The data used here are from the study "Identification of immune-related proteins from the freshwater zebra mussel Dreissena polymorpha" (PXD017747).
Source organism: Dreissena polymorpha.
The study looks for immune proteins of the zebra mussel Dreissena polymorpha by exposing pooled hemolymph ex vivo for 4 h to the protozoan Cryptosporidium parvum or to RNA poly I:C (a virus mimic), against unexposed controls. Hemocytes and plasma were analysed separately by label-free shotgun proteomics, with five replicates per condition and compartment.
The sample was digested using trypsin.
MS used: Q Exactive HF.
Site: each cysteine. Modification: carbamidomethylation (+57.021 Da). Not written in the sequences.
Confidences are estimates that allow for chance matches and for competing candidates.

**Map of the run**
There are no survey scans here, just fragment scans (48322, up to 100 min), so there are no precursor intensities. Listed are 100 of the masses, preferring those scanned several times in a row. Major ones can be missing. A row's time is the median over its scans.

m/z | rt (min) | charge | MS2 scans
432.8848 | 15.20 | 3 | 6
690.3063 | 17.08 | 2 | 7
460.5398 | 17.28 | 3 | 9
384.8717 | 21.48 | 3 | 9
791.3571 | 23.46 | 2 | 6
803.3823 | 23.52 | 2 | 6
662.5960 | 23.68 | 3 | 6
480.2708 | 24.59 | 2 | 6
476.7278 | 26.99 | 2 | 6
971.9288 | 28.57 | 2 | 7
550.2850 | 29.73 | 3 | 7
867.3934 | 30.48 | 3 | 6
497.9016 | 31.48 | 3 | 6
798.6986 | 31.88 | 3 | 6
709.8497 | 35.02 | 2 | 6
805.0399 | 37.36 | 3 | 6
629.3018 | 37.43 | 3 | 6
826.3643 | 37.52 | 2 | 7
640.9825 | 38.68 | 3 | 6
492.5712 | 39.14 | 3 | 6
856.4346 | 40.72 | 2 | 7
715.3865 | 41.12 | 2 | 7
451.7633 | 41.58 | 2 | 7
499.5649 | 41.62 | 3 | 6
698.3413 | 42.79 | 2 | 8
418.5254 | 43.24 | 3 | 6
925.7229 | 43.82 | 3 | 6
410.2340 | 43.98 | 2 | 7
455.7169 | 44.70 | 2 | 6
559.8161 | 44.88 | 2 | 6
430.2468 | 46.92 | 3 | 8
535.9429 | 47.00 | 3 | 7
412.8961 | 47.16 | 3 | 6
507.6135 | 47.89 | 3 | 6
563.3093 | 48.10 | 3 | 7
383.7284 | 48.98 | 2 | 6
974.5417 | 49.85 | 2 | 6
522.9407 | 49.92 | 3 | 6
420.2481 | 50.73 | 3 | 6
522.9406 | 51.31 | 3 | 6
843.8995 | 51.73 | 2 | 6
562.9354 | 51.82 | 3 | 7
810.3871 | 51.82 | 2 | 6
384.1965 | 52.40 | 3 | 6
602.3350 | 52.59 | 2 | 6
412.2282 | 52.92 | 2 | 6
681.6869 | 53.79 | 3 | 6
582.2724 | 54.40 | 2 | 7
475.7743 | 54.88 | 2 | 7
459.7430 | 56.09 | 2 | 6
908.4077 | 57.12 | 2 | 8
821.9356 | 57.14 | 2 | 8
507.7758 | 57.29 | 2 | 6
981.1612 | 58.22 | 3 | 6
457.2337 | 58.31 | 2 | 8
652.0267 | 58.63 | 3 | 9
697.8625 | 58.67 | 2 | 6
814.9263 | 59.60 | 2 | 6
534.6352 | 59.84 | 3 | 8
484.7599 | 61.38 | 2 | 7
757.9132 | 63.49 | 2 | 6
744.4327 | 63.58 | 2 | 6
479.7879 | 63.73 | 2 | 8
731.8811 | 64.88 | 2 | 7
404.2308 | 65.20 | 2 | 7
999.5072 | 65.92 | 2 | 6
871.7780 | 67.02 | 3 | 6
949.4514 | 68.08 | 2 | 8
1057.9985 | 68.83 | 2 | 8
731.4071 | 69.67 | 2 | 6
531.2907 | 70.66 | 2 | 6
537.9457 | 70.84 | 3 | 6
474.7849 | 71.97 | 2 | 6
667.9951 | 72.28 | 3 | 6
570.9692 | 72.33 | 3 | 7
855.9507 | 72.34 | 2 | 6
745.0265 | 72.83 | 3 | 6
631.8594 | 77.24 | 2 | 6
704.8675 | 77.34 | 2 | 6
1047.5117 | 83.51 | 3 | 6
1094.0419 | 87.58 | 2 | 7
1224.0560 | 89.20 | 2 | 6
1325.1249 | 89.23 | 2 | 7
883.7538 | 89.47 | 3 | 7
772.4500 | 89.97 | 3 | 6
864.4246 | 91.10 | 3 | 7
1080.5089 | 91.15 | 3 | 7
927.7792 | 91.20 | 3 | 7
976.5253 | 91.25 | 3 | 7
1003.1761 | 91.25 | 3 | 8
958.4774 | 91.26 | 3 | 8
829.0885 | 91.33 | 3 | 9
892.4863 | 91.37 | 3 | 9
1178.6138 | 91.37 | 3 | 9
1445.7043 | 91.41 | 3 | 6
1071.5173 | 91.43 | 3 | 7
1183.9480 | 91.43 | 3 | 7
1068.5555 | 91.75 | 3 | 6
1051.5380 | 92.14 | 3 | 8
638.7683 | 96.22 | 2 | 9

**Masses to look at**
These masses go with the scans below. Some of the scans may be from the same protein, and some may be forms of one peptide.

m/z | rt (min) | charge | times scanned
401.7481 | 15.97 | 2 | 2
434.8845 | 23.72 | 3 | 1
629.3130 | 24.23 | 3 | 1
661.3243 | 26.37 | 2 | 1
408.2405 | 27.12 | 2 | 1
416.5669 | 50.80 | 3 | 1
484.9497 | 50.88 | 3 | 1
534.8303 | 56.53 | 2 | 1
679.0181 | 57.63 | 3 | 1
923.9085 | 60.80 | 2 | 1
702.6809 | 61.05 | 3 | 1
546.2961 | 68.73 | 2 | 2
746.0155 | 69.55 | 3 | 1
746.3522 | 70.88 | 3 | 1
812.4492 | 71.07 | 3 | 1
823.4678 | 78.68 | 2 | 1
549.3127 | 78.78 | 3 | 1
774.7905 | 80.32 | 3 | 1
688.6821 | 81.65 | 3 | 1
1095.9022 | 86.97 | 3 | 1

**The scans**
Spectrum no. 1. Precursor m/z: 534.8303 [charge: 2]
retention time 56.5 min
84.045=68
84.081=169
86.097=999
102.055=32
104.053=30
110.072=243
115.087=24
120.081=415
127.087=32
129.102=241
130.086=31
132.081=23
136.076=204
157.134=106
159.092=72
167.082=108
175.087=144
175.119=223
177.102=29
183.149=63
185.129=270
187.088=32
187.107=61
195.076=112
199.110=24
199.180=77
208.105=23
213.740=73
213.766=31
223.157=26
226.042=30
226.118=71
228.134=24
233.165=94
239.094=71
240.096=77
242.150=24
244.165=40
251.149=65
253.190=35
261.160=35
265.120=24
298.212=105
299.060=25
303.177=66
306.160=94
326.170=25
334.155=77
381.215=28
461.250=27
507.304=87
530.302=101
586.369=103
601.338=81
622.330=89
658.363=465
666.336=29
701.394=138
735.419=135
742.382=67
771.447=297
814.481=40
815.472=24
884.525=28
Fragment matches: [(175.119, "y1"), (530.302, "y5"), (601.338, "y6"), (658.363, "y7"), (771.447, "y8"), (884.525, "y9"), (185.129, "b2"), (298.212, "b3"), (157.134, "a2"), (228.134, "int(AGV)"), (242.150, "int(LGA)"), (84.045, "Q-NH3 immonium"), (86.097, "L/I immonium")]
Best hit: LAILGAGVQAR
How sure: almost certain, 98%
Close rivals: none close

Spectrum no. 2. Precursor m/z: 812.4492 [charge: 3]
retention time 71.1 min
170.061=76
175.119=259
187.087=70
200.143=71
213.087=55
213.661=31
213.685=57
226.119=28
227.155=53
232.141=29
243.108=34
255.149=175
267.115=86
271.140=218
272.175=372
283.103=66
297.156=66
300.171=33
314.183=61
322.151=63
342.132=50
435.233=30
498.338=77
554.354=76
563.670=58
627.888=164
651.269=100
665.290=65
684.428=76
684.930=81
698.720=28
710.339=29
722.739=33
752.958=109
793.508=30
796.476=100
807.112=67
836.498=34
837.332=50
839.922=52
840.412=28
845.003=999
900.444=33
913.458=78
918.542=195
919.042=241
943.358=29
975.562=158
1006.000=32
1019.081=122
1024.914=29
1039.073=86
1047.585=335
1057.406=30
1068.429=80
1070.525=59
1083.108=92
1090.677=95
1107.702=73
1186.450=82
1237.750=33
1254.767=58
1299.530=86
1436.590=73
Fragment matches: [(175.119, "y1"), (498.338, "y4"), (1107.702, "y10"), (554.354, "y10(2+)"), (1254.767, "y11"), (627.888, "y11(2+)"), (684.428, "y12(2+)"), (752.958, "y13(2+)"), (796.476, "y14(2+)"), (845.003, "y15(2+)"), (918.542, "y16(2+)"), (975.562, "y17(2+)"), (1019.081, "y18(2+)"), (1047.585, "y19(2+)"), (1083.108, "y20(2+)"), (271.140, "b3"), (793.508, "y7-NH3"), (1090.677, "y10-NH3"), (1237.750, "y11-NH3"), (836.498, "y15-NH3(2+)"), (1039.073, "y19-NH3(2+)"), (243.108, "int(GNA)"), (322.151, "int(PSH)"), (435.233, "int(PSHI)"), (684.930, "y12(2+) iso1"), (919.042, "y16(2+) iso1")]
Best hit: VGNAGSNFPSHIFPSLVGRPIIR
How sure: almost certain, 99%
Close rivals: none close

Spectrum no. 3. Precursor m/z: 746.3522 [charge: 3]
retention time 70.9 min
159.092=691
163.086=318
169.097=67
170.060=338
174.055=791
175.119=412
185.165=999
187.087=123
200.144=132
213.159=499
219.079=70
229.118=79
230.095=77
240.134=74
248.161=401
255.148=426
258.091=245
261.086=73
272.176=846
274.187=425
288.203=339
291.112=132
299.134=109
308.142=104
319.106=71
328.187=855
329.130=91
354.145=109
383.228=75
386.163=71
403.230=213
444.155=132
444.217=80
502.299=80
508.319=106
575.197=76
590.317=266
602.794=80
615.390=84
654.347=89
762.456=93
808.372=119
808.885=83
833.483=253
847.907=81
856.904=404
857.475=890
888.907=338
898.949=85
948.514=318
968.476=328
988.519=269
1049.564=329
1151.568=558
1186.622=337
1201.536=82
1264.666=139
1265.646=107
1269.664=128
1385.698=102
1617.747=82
Fragment matches: [(175.119, "y1"), (274.187, "y2"), (403.230, "y3"), (502.299, "y4"), (762.456, "y6"), (833.483, "y7"), (948.514, "y8"), (1049.564, "y9"), (1186.622, "y10"), (888.907, "y15(2+)"), (213.159, "b2"), (328.187, "b3"), (1269.664, "y11-CH4SO"), (856.904, "y15-CH4SO(2+)"), (185.165, "a2"), (329.130, "int(PCA)"), (444.155, "int(PCAD)")]
Best hit: IVDMPCADM(ox)HTDAFLVEVR at M+2
How sure: highly likely, 95%
Close rivals: none close

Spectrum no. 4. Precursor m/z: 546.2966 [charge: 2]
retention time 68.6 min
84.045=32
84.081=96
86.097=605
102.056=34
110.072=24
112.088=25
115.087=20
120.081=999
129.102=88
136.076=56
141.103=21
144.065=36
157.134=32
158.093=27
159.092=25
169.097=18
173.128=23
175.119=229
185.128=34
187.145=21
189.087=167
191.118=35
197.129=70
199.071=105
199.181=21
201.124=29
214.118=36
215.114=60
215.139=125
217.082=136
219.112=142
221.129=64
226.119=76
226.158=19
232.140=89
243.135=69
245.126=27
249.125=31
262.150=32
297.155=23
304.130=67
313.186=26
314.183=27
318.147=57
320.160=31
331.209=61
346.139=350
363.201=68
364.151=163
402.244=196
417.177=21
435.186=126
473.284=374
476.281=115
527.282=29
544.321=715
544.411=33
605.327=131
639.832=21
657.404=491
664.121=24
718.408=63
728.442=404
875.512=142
Fragment matches: [(175.119, "y1"), (232.140, "y2"), (331.209, "y3"), (402.244, "y4"), (473.284, "y5"), (544.321, "y6"), (657.404, "y7"), (728.442, "y8"), (875.512, "y9"), (217.082, "b2"), (364.151, "b3"), (435.186, "b4"), (158.093, "y1-NH3"), (215.114, "y2-NH3"), (314.183, "y3-NH3"), (199.071, "b2-H2O"), (346.139, "b3-H2O"), (417.177, "b4-H2O"), (189.087, "a2"), (157.134, "int(AL-CO)"), (185.128, "int(AL)"), (191.118, "int(FA-CO)"), (214.118, "int(AAA)"), (219.112, "int(FA)"), (221.129, "int(TF-CO)"), (249.125, "int(TF)"), (313.186, "int(AAAV)"), (320.160, "int(TFA)"), (86.097, "L/I immonium"), (112.088, "R-NH3 immonium"), (120.081, "F immonium")]
Best hit: DTFALAAAVGR
How sure: almost certain, 99%
Close rivals: none close

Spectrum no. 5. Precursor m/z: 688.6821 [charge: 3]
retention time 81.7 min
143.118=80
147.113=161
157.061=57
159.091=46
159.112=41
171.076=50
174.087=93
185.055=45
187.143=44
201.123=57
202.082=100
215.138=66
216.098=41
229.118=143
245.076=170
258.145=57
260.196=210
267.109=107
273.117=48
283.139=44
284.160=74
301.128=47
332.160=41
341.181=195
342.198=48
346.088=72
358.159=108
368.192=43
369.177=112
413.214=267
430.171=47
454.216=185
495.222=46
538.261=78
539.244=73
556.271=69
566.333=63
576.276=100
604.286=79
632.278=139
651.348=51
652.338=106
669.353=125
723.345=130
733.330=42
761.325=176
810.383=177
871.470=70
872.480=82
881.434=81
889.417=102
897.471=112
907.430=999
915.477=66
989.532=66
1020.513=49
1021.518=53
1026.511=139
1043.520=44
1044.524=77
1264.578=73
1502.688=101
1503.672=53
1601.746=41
Fragment matches: [(147.113, "y1"), (413.214, "y3"), (576.276, "y4"), (723.345, "y5"), (810.383, "y6"), (907.430, "y7"), (454.216, "y7(2+)"), (1020.513, "y8"), (1264.578, "y10"), (216.098, "b2"), (273.117, "b3"), (915.477, "b9"), (1044.524, "b10"), (258.145, "y2-H2O"), (889.417, "y7-H2O"), (368.192, "b4-H2O"), (369.177, "b4-NH3"), (556.271, "b6-H2O"), (669.353, "b7-H2O"), (897.471, "b9-H2O"), (1026.511, "b10-H2O"), (187.143, "int(TL-CO)"), (201.123, "int(IS)"), (215.138, "int(TL)"), (229.118, "int(LD)"), (245.076, "int(DE)"), (267.109, "int(HE)"), (301.128, "int(YH)"), (332.160, "int(PSF)"), (358.159, "int(LDE)"), (430.171, "int(YHE)"), (495.222, "int(PSFY)"), (632.278, "int(PSFYH)"), (761.325, "int(PSFYHE)"), (1021.518, "y8 iso1")]
Best hit: QSGISTLLDEIPSFYHEK
How sure: more likely than not, 75%
Close rivals: none close

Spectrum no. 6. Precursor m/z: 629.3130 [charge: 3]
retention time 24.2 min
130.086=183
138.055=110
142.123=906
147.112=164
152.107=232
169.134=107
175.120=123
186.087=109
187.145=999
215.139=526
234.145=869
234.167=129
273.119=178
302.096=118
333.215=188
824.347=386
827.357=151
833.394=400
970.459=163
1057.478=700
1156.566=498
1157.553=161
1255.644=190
Fragment matches: [(147.112, "y1"), (234.145, "y2"), (333.215, "y3"), (833.394, "y7"), (970.459, "y8"), (1057.478, "y9"), (1156.566, "y10"), (1255.644, "y11"), (215.139, "b2"), (130.086, "y1-NH3"), (187.145, "a2"), (186.087, "int(GQ)"), (273.119, "int(SGQ)")]
Best hit: LTGSSGQVVSHNEEQVSK
How sure: almost certain, 99%
Close rivals: none close

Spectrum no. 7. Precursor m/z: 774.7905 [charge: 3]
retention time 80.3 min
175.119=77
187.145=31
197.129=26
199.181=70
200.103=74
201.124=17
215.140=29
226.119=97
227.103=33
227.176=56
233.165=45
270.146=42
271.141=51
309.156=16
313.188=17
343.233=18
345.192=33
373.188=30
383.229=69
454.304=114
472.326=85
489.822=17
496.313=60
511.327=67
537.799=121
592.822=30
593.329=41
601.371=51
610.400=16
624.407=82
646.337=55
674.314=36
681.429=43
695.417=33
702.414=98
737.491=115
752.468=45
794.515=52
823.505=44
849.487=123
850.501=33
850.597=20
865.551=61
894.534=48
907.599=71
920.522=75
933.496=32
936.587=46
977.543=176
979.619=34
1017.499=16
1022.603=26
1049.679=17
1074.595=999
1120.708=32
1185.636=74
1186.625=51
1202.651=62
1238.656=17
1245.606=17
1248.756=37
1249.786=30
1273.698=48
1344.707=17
Fragment matches: [(175.119, "y1"), (472.326, "y4"), (601.371, "y5"), (702.414, "y6"), (849.487, "y7"), (920.522, "y8"), (977.543, "y9"), (1074.595, "y10"), (537.799, "y10(2+)"), (1202.651, "y11"), (1273.698, "y12"), (227.176, "b2"), (624.407, "b6"), (737.491, "b7"), (907.599, "b9"), (454.304, "b9(2+)"), (489.822, "b10(2+)"), (1049.679, "b11"), (1120.708, "b12"), (1248.756, "b13"), (1185.636, "y11-NH3"), (592.822, "y11-H2O(2+)"), (199.181, "a2"), (200.103, "int(AQ)"), (226.119, "int(QP)"), (270.146, "int(PTA)"), (271.141, "int(AAQ)"), (313.188, "int(IGAA)"), (373.188, "int(PGAF)"), (383.229, "int(PTAI)"), (496.313, "int(PTAII)")]
Best hit: LIKPTAIIGAAAQPGAFTEAILR
How sure: almost certain, 98%
Close rivals: none close

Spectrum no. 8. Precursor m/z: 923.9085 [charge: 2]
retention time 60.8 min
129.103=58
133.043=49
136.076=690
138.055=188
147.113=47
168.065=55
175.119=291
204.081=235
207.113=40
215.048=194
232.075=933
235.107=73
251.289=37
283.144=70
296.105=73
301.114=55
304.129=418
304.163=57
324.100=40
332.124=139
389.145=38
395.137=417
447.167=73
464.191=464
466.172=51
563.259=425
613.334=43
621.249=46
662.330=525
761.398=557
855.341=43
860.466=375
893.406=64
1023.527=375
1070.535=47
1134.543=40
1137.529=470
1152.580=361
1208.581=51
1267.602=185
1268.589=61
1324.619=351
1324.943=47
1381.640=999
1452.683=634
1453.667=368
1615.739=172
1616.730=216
Fragment matches: [(175.119, "y1"), (304.163, "y2"), (464.191, "y3"), (563.259, "y4"), (662.330, "y5"), (761.398, "y6"), (860.466, "y7"), (1023.527, "y8"), (1152.580, "y9"), (1267.602, "y10"), (1324.619, "y11"), (1381.640, "y12"), (1452.683, "y13"), (1615.739, "y14"), (232.075, "b2"), (395.137, "b3"), (466.172, "b4"), (447.167, "y3-NH3"), (204.081, "a2"), (207.113, "int(YA-CO)"), (235.107, "int(YA)"), (296.105, "int(CY-CO)"), (301.114, "int(AGGD)"), (324.100, "int(CY)"), (133.043, "C(cam) immonium"), (136.076, "Y immonium"), (1616.730, "y14 iso1")]
Best hit: ACYAGGDEYVVVVCER
How sure: almost certain, 99%
Close rivals: none close

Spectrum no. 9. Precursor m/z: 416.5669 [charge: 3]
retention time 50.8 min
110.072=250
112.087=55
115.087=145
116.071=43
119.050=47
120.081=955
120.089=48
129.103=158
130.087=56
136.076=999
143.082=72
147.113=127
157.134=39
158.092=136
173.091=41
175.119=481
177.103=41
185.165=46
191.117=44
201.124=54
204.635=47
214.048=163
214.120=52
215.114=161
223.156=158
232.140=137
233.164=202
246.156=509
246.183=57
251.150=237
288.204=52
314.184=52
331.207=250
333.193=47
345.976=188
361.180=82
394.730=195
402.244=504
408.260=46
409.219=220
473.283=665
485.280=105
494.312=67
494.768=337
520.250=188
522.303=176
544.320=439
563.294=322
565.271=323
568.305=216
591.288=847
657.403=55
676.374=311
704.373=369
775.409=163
Compared with scan 4, this peptide measures about 156.10 Da heavier. Recurring here: that scan's y1, y2, y3, y4, y5, y6 and y7. Shifted by that mass: scan 4's b3 to 520.250 (b4 here), b4 to 591.288 (b5 here).
Fragment matches: [(175.119, "y1"), (232.140, "y2"), (331.207, "y3"), (402.244, "y4"), (473.283, "y5"), (544.320, "y6"), (657.403, "y7"), (520.250, "b4"), (591.288, "b5"), (704.373, "b6"), (775.409, "b7"), (158.092, "y1-NH3"), (215.114, "y2-NH3"), (314.184, "y3-NH3"), (563.294, "a5"), (676.374, "a6"), (115.087, "int(AA-CO)"), (143.082, "int(AA)"), (214.120, "int(AAA)"), (112.087, "R-NH3 immonium"), (120.081, "F immonium")]
Best hit: RDTFALAAAVGR
How sure: almost certain, 99%
Close rivals: none close

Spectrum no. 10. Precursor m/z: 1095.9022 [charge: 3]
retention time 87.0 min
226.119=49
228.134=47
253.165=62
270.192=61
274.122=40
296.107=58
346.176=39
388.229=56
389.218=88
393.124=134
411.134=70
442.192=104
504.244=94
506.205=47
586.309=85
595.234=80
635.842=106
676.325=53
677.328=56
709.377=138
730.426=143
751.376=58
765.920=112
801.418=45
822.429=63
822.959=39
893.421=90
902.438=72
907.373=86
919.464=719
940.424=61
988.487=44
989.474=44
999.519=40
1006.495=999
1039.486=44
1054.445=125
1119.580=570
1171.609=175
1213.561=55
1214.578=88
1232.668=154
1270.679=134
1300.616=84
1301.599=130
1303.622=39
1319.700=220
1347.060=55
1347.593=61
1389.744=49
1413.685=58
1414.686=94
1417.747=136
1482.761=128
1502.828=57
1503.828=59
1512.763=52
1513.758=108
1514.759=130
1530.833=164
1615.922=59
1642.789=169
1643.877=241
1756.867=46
Fragment matches: [(388.229, "y3"), (751.376, "y6"), (919.464, "y8"), (1006.495, "y9"), (1119.580, "y10"), (1232.668, "y11"), (1319.700, "y12"), (1482.761, "y13"), (1642.789, "y14"), (270.192, "b2"), (730.426, "b6"), (1171.609, "b10"), (586.309, "b10(2+)"), (1270.679, "b11"), (635.842, "b11(2+)"), (1417.747, "b12"), (709.377, "b12(2+)"), (1530.833, "b13"), (765.920, "b13(2+)"), (902.438, "y8-NH3"), (988.487, "y9-H2O"), (989.474, "y9-NH3"), (999.519, "y17-H2O(2+)"), (253.165, "b2-NH3"), (1389.744, "a12"), (1502.828, "a13"), (226.119, "int(PQ)"), (274.122, "int(IC)"), (393.124, "int(CYS-H2O)"), (411.134, "int(CYS)"), (442.192, "int(PQTD)"), (1503.828, "a13 iso1")]
Best hit: LRPLSYPQTDVFLICYSLISPASFENVR
How sure: almost certain, 99%
Close rivals: none close

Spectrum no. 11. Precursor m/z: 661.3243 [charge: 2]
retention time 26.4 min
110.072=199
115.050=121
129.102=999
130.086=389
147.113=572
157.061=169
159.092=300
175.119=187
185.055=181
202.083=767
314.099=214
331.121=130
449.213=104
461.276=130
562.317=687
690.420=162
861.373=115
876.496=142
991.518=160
Fragment matches: [(147.113, "y1"), (461.276, "y4"), (876.496, "y7"), (991.518, "y8"), (202.083, "b2"), (331.121, "b3"), (861.373, "b7"), (129.102, "y1-H2O"), (130.086, "y1-NH3"), (185.055, "b2-NH3"), (314.099, "b3-NH3")]
Best hit: SNEDCK(me)ISNIK
How sure: highly likely, 85%
Close rivals: none close

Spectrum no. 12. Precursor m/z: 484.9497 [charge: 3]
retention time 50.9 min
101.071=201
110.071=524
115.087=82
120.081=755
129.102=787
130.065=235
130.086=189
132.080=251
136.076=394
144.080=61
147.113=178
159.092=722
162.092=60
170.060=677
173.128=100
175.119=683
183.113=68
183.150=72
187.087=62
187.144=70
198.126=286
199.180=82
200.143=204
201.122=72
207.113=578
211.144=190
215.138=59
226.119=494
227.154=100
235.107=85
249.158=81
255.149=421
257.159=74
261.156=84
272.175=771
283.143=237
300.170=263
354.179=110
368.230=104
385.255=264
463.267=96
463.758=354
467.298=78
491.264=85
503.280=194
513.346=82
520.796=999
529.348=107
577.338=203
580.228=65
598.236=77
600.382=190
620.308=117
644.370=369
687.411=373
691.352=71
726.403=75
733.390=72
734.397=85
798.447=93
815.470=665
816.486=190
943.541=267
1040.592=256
Fragment matches: [(175.119, "y1"), (385.255, "y3"), (513.346, "y4"), (600.382, "y5"), (687.411, "y6"), (815.470, "y7"), (1040.592, "y9"), (520.796, "y9(2+)"), (577.338, "y10(2+)"), (300.170, "b2"), (368.230, "y3-NH3"), (798.447, "y7-NH3"), (463.267, "y8-H2O(2+)"), (463.758, "y8-NH3(2+)"), (272.175, "a2"), (183.150, "int(LP-CO)"), (211.144, "int(LP)"), (226.119, "int(PQ)"), (354.179, "int(PQQ)"), (101.071, "Q immonium"), (159.092, "W immonium")]
Best hit: WLLPQQSSKPLR
How sure: almost certain, 99%
Close rivals: none close

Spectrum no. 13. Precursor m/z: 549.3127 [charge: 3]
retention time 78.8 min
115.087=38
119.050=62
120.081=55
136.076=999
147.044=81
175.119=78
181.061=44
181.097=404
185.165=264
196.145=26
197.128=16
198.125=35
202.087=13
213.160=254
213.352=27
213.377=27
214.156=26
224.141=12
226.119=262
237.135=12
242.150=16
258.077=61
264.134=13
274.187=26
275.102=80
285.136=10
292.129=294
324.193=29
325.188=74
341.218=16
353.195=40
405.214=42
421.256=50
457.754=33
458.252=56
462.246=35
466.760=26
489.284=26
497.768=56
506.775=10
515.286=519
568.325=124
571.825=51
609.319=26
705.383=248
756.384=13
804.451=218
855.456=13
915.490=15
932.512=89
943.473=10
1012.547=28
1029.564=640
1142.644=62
Fragment matches: [(175.119, "y1"), (274.187, "y2"), (421.256, "y3"), (568.325, "y4"), (705.383, "y5"), (353.195, "y5(2+)"), (804.451, "y6"), (932.512, "y7"), (466.760, "y7(2+)"), (1029.564, "y8"), (515.286, "y8(2+)"), (1142.644, "y9"), (571.825, "y9(2+)"), (292.129, "b2"), (405.214, "b3"), (915.490, "y7-NH3"), (506.775, "y8-NH3(2+)"), (275.102, "b2-NH3"), (264.134, "a2"), (185.165, "int(LV-CO)"), (198.125, "int(PQ-CO)"), (213.160, "int(LV)"), (214.156, "int(QL-CO)"), (226.119, "int(PQ)"), (237.135, "int(VH)"), (242.150, "int(QL)"), (285.136, "int(HF)"), (325.188, "int(PQV)"), (341.218, "int(QLV)"), (462.246, "int(PQVH)"), (609.319, "int(PQVHF)"), (756.384, "int(PQVHFF)"), (120.081, "F immonium"), (136.076, "Y immonium")]
Best hit: YQLVIPQVHFFVR
How sure: almost certain, 99%
Close rivals: none close

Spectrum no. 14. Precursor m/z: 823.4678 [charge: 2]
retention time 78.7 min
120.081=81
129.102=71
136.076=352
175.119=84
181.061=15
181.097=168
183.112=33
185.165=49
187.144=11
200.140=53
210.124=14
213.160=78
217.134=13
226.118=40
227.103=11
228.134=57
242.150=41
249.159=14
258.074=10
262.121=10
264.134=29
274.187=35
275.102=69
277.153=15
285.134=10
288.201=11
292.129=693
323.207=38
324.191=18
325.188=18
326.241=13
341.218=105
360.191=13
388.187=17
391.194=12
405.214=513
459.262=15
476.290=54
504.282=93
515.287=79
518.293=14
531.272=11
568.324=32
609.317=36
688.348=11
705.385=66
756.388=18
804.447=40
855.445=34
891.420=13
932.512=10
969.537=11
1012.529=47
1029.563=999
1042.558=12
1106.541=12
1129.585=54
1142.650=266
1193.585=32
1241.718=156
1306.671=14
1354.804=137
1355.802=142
Same neutral mass as scan 13, in a different charge state and at about the same time. The peaks in common include that scan's y2, y4, y5, y6, y7, y8, y8(2+) and y9.
Fragment matches: [(175.119, "y1"), (274.187, "y2"), (568.324, "y4"), (705.385, "y5"), (804.447, "y6"), (932.512, "y7"), (1029.563, "y8"), (515.287, "y8(2+)"), (1142.650, "y9"), (1241.718, "y10"), (1354.804, "y11"), (292.129, "b2"), (405.214, "b3"), (504.282, "b4"), (1012.529, "y8-NH3"), (275.102, "b2-NH3"), (388.187, "b3-NH3"), (264.134, "a2"), (476.290, "a4"), (185.165, "int(LV-CO)"), (200.140, "int(QV-CO)"), (213.160, "int(LV)"), (226.118, "int(PQ)"), (228.134, "int(QV)"), (242.150, "int(QL)"), (285.134, "int(HF)"), (325.188, "int(PQV)"), (341.218, "int(QLV)"), (531.272, "int(VHFF)"), (609.317, "int(PQVHF)"), (756.388, "int(PQVHFF)"), (120.081, "F immonium"), (136.076, "Y immonium"), (1355.802, "y11 iso1")]
Best hit: YQLVIPQVHFFVR
How sure: almost certain, 99%
Close rivals: none close

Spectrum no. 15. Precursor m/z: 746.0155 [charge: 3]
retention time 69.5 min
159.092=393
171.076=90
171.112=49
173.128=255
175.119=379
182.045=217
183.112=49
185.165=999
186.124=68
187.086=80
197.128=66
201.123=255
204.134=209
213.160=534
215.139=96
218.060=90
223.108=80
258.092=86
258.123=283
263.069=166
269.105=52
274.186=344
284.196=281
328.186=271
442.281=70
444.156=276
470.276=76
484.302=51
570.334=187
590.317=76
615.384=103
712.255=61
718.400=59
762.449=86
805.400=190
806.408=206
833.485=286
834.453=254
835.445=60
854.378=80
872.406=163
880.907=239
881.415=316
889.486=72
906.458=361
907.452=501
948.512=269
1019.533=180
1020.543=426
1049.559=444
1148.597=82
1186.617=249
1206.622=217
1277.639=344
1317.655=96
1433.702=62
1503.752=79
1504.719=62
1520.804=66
Fragment matches: [(175.119, "y1"), (274.186, "y2"), (615.384, "y5"), (762.449, "y6"), (833.485, "y7"), (948.512, "y8"), (1049.559, "y9"), (1186.617, "y10"), (1317.655, "y11"), (880.907, "y15(2+)"), (213.160, "b2"), (328.186, "b3"), (185.165, "a2"), (444.156, "int(PCAD)"), (712.255, "int(PCADMH)"), (881.415, "y15(2+) iso1")]
Best hit: IVDM(ox)PCADMHTDAFLVEVR at M+1
How sure: almost certain, 98%
Close rivals: none close

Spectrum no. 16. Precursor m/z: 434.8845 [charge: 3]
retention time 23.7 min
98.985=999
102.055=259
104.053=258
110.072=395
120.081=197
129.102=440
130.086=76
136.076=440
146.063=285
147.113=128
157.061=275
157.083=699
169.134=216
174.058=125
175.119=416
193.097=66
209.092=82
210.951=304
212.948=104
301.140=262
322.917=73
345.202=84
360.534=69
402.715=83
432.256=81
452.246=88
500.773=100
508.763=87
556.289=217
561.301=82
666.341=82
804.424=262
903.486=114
Fragment matches: [(175.119, "y1"), (432.256, "y3"), (561.301, "y4"), (345.202, "y5(2+)"), (804.424, "y6"), (402.715, "y6(2+)"), (903.486, "y7"), (452.246, "y7(2+)"), (500.773, "y8(2+)"), (174.058, "b1"), (556.289, "y9-H2O(2+)"), (146.063, "a1"), (102.055, "E immonium"), (104.053, "M immonium")]
Best hit: (ac)-MEPVDKEKER
How sure: almost certain, 99%
Close rivals: none close

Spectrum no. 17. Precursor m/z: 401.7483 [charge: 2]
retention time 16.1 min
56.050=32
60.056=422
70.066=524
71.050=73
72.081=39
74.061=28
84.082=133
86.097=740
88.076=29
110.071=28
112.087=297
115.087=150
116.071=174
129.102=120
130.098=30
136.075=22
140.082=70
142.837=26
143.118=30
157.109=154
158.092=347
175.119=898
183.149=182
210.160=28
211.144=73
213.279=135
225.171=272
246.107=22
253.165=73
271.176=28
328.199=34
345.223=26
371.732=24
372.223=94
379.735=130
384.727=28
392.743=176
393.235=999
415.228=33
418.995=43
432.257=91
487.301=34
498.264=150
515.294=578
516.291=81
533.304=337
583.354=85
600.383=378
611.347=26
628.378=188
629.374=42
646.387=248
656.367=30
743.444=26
Fragment matches: none
Best hit: unassigned

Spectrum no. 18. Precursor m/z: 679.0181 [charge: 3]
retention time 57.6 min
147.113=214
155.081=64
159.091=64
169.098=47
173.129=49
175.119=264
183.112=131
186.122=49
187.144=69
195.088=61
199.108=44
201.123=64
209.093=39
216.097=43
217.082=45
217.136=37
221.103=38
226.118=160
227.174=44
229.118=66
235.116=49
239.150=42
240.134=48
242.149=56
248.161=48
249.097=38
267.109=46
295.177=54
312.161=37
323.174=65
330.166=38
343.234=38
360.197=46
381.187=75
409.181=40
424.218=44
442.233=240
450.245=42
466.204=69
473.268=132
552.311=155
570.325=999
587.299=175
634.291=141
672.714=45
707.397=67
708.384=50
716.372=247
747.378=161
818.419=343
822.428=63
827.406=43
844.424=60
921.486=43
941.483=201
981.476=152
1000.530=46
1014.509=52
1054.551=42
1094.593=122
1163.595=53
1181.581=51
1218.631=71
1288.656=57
Fragment matches: [(147.113, "y1"), (248.161, "y2"), (473.268, "y5"), (570.325, "y6"), (941.483, "y9"), (1054.551, "y10"), (1288.656, "y12"), (409.181, "b4"), (466.204, "b5"), (634.291, "b7"), (747.378, "b8"), (818.419, "b9"), (981.476, "b10"), (1181.581, "b12"), (552.311, "y6-H2O"), (1163.595, "b12-H2O"), (381.187, "a4"), (155.081, "int(GP)"), (169.098, "int(PA)"), (173.129, "int(LS-CO)"), (183.112, "int(LS-H2O)"), (195.088, "int(HG)"), (201.123, "int(LS)"), (226.118, "int(GPA)"), (249.097, "int(EH-H2O)"), (267.109, "int(EH)"), (424.218, "int(PPGAT)")]
Best hit: AAEHGPALAYLSFHPPGATK
How sure: almost certain, 99%
Close rivals: none close

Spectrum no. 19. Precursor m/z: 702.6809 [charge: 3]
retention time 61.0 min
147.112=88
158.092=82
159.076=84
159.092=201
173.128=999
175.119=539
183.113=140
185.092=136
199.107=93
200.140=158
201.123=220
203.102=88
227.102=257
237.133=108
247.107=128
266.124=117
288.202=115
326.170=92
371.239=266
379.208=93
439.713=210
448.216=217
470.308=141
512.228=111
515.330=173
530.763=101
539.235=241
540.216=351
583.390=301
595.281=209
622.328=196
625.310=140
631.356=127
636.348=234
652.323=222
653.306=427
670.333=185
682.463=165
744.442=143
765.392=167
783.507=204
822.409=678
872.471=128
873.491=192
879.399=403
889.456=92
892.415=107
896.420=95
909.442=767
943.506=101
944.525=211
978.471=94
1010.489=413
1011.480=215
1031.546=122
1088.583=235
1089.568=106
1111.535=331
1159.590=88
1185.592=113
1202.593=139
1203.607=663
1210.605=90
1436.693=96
Fragment matches: [(175.119, "y1"), (288.202, "y2"), (636.348, "y5"), (765.392, "y6"), (822.409, "y7"), (909.442, "y8"), (1010.489, "y9"), (1111.535, "y10"), (1210.605, "y11"), (1436.693, "y13"), (670.333, "b6"), (896.420, "b8"), (158.092, "y1-NH3"), (892.415, "y8-NH3"), (539.235, "b5-H2O"), (540.216, "b5-NH3"), (652.323, "b6-H2O"), (653.306, "b6-NH3"), (879.399, "b8-NH3"), (439.713, "b8-H2O(2+)"), (978.471, "b9-NH3"), (173.128, "int(VT-CO)"), (183.113, "int(VT-H2O)"), (185.092, "int(TT-H2O)"), (199.107, "int(PE-CO)"), (201.123, "int(VT)"), (203.102, "int(TT)"), (227.102, "int(PE)"), (266.124, "int(GAH)"), (326.170, "int(PEV)"), (379.208, "int(GAHL)")]
Best hit: QYGAHLPEVTTSGENSFLR
How sure: almost certain, 99%
Close rivals: none close
Probable co-eluting peptide: VHATGGVWDEGSQTVIVPVR (3+, m/z 703.04): b2 237.133, y3 371.239, y4 470.308, y5 583.390, b7 622.328, y6 682.463, y7 783.507

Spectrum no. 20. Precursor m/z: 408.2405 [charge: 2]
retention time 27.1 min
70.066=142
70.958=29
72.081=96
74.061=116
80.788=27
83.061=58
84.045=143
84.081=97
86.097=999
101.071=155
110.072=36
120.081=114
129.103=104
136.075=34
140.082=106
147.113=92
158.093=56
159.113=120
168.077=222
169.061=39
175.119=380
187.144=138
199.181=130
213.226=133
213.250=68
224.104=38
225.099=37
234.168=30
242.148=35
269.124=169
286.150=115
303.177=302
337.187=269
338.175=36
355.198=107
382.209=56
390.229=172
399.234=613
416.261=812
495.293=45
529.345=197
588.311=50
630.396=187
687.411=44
Fragment matches: [(175.119, "y1"), (303.177, "y2"), (416.261, "y3"), (529.345, "y4"), (630.396, "y5"), (687.411, "y6"), (286.150, "y2-NH3"), (168.077, "b2-H2O"), (169.061, "b2-NH3"), (269.124, "b3-H2O"), (382.209, "b4-H2O"), (495.293, "b5-H2O"), (101.071, "a1"), (158.093, "a2"), (399.234, "prec-H2O(2+)"), (242.148, "int(LQ)"), (74.061, "T immonium"), (84.045, "Q-NH3 immonium"), (86.097, "L/I immonium")]
Best hit: QGTILQR
How sure: almost certain, 99%
Close rivals: none close

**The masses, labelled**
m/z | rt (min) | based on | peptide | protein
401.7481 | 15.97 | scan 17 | unknown | -
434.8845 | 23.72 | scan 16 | (ac)-MEPVDKEKER | Septin-7 (A0A9D3Y618)
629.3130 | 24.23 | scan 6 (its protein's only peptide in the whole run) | LTGSSGQVVSHNEEQVSK | Fibrinogen C-terminal domain-containing protein (A0A9D4DT07) (rests on one peptide)
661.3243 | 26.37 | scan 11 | SNEDCK(me)ISNIK | C-type lectin domain-containing protein (A0A9D4LHW8)
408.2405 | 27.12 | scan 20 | QGTILQR | C1q domain-containing protein (A0A9D4DWS0)
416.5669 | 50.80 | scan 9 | RDTFALAAAVGR | Cytosol aminopeptidase domain-containing protein (A0A9D4DXI0)
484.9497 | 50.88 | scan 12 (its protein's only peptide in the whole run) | WLLPQQSSKPLR | Pleckstrin homology domain-containing family F member 2 (A0A9D4S3H6) (rests on one peptide)
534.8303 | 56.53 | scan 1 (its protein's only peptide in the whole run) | LAILGAGVQAR | Ketimine reductase mu-crystallin (A0A9D4CWM6) (rests on one peptide)
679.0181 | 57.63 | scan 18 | AAEHGPALAYLSFHPPGATK | Cytosol aminopeptidase domain-containing protein (A0A9D4DXI0)
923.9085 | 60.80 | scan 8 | ACYAGGDEYVVVVCER | Cytosol aminopeptidase domain-containing protein (A0A9D4DXI0)
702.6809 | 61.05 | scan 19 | QYGAHLPEVTTSGENSFLR | C-type lectin domain-containing protein (A0A9D4LHW8)
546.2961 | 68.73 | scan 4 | DTFALAAAVGR | Cytosol aminopeptidase domain-containing protein (A0A9D4DXI0)
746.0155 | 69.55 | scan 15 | IVDM(ox)PCADMHTDAFLVEVR at M+1 | Cytosol aminopeptidase domain-containing protein (A0A9D4DXI0)
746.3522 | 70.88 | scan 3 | IVDMPCADM(ox)HTDAFLVEVR at M+2 | Cytosol aminopeptidase domain-containing protein (A0A9D4DXI0)
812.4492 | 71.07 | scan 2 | VGNAGSNFPSHIFPSLVGRPIIR | Actin-related protein 2 (A0A9D3Z2V3)
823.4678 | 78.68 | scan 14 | YQLVIPQVHFFVR | a variant or close relative of C1q domain-containing protein (A0A9D4DWS0)
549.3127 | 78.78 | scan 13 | YQLVIPQVHFFVR | a variant or close relative of C1q domain-containing protein (A0A9D4DWS0)
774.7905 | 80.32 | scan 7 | LIKPTAIIGAAAQPGAFTEAILR | Malic enzyme (A0A9D4CI71)
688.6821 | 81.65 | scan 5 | QSGISTLLDEIPSFYHEK (uncertain) | -
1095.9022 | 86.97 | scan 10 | LRPLSYPQTDVFLICYSLISPASFENVR | a variant or close relative of Uncharacterized protein (A0A9D4M814)

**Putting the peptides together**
- Scans 3, 4, 8, 9, 15 and 18: 5 peptides of Cytosol aminopeptidase domain-containing protein (DPMN_170265, A0A9D4DXI0). These scans cover residues 100-127, 180-198 and 230-249 of its 503 residues.
- Scans 11 and 19: 2 peptides of C-type lectin domain-containing protein (DPMN_100978, A0A9D4LHW8). These scans cover residues 168-178 and 242-260 of its 340 residues.
- Scans 13, 14 and 20: 2 peptides of C1q domain-containing protein (DPMN_190403, A0A9D4DWS0) or of its close relatives.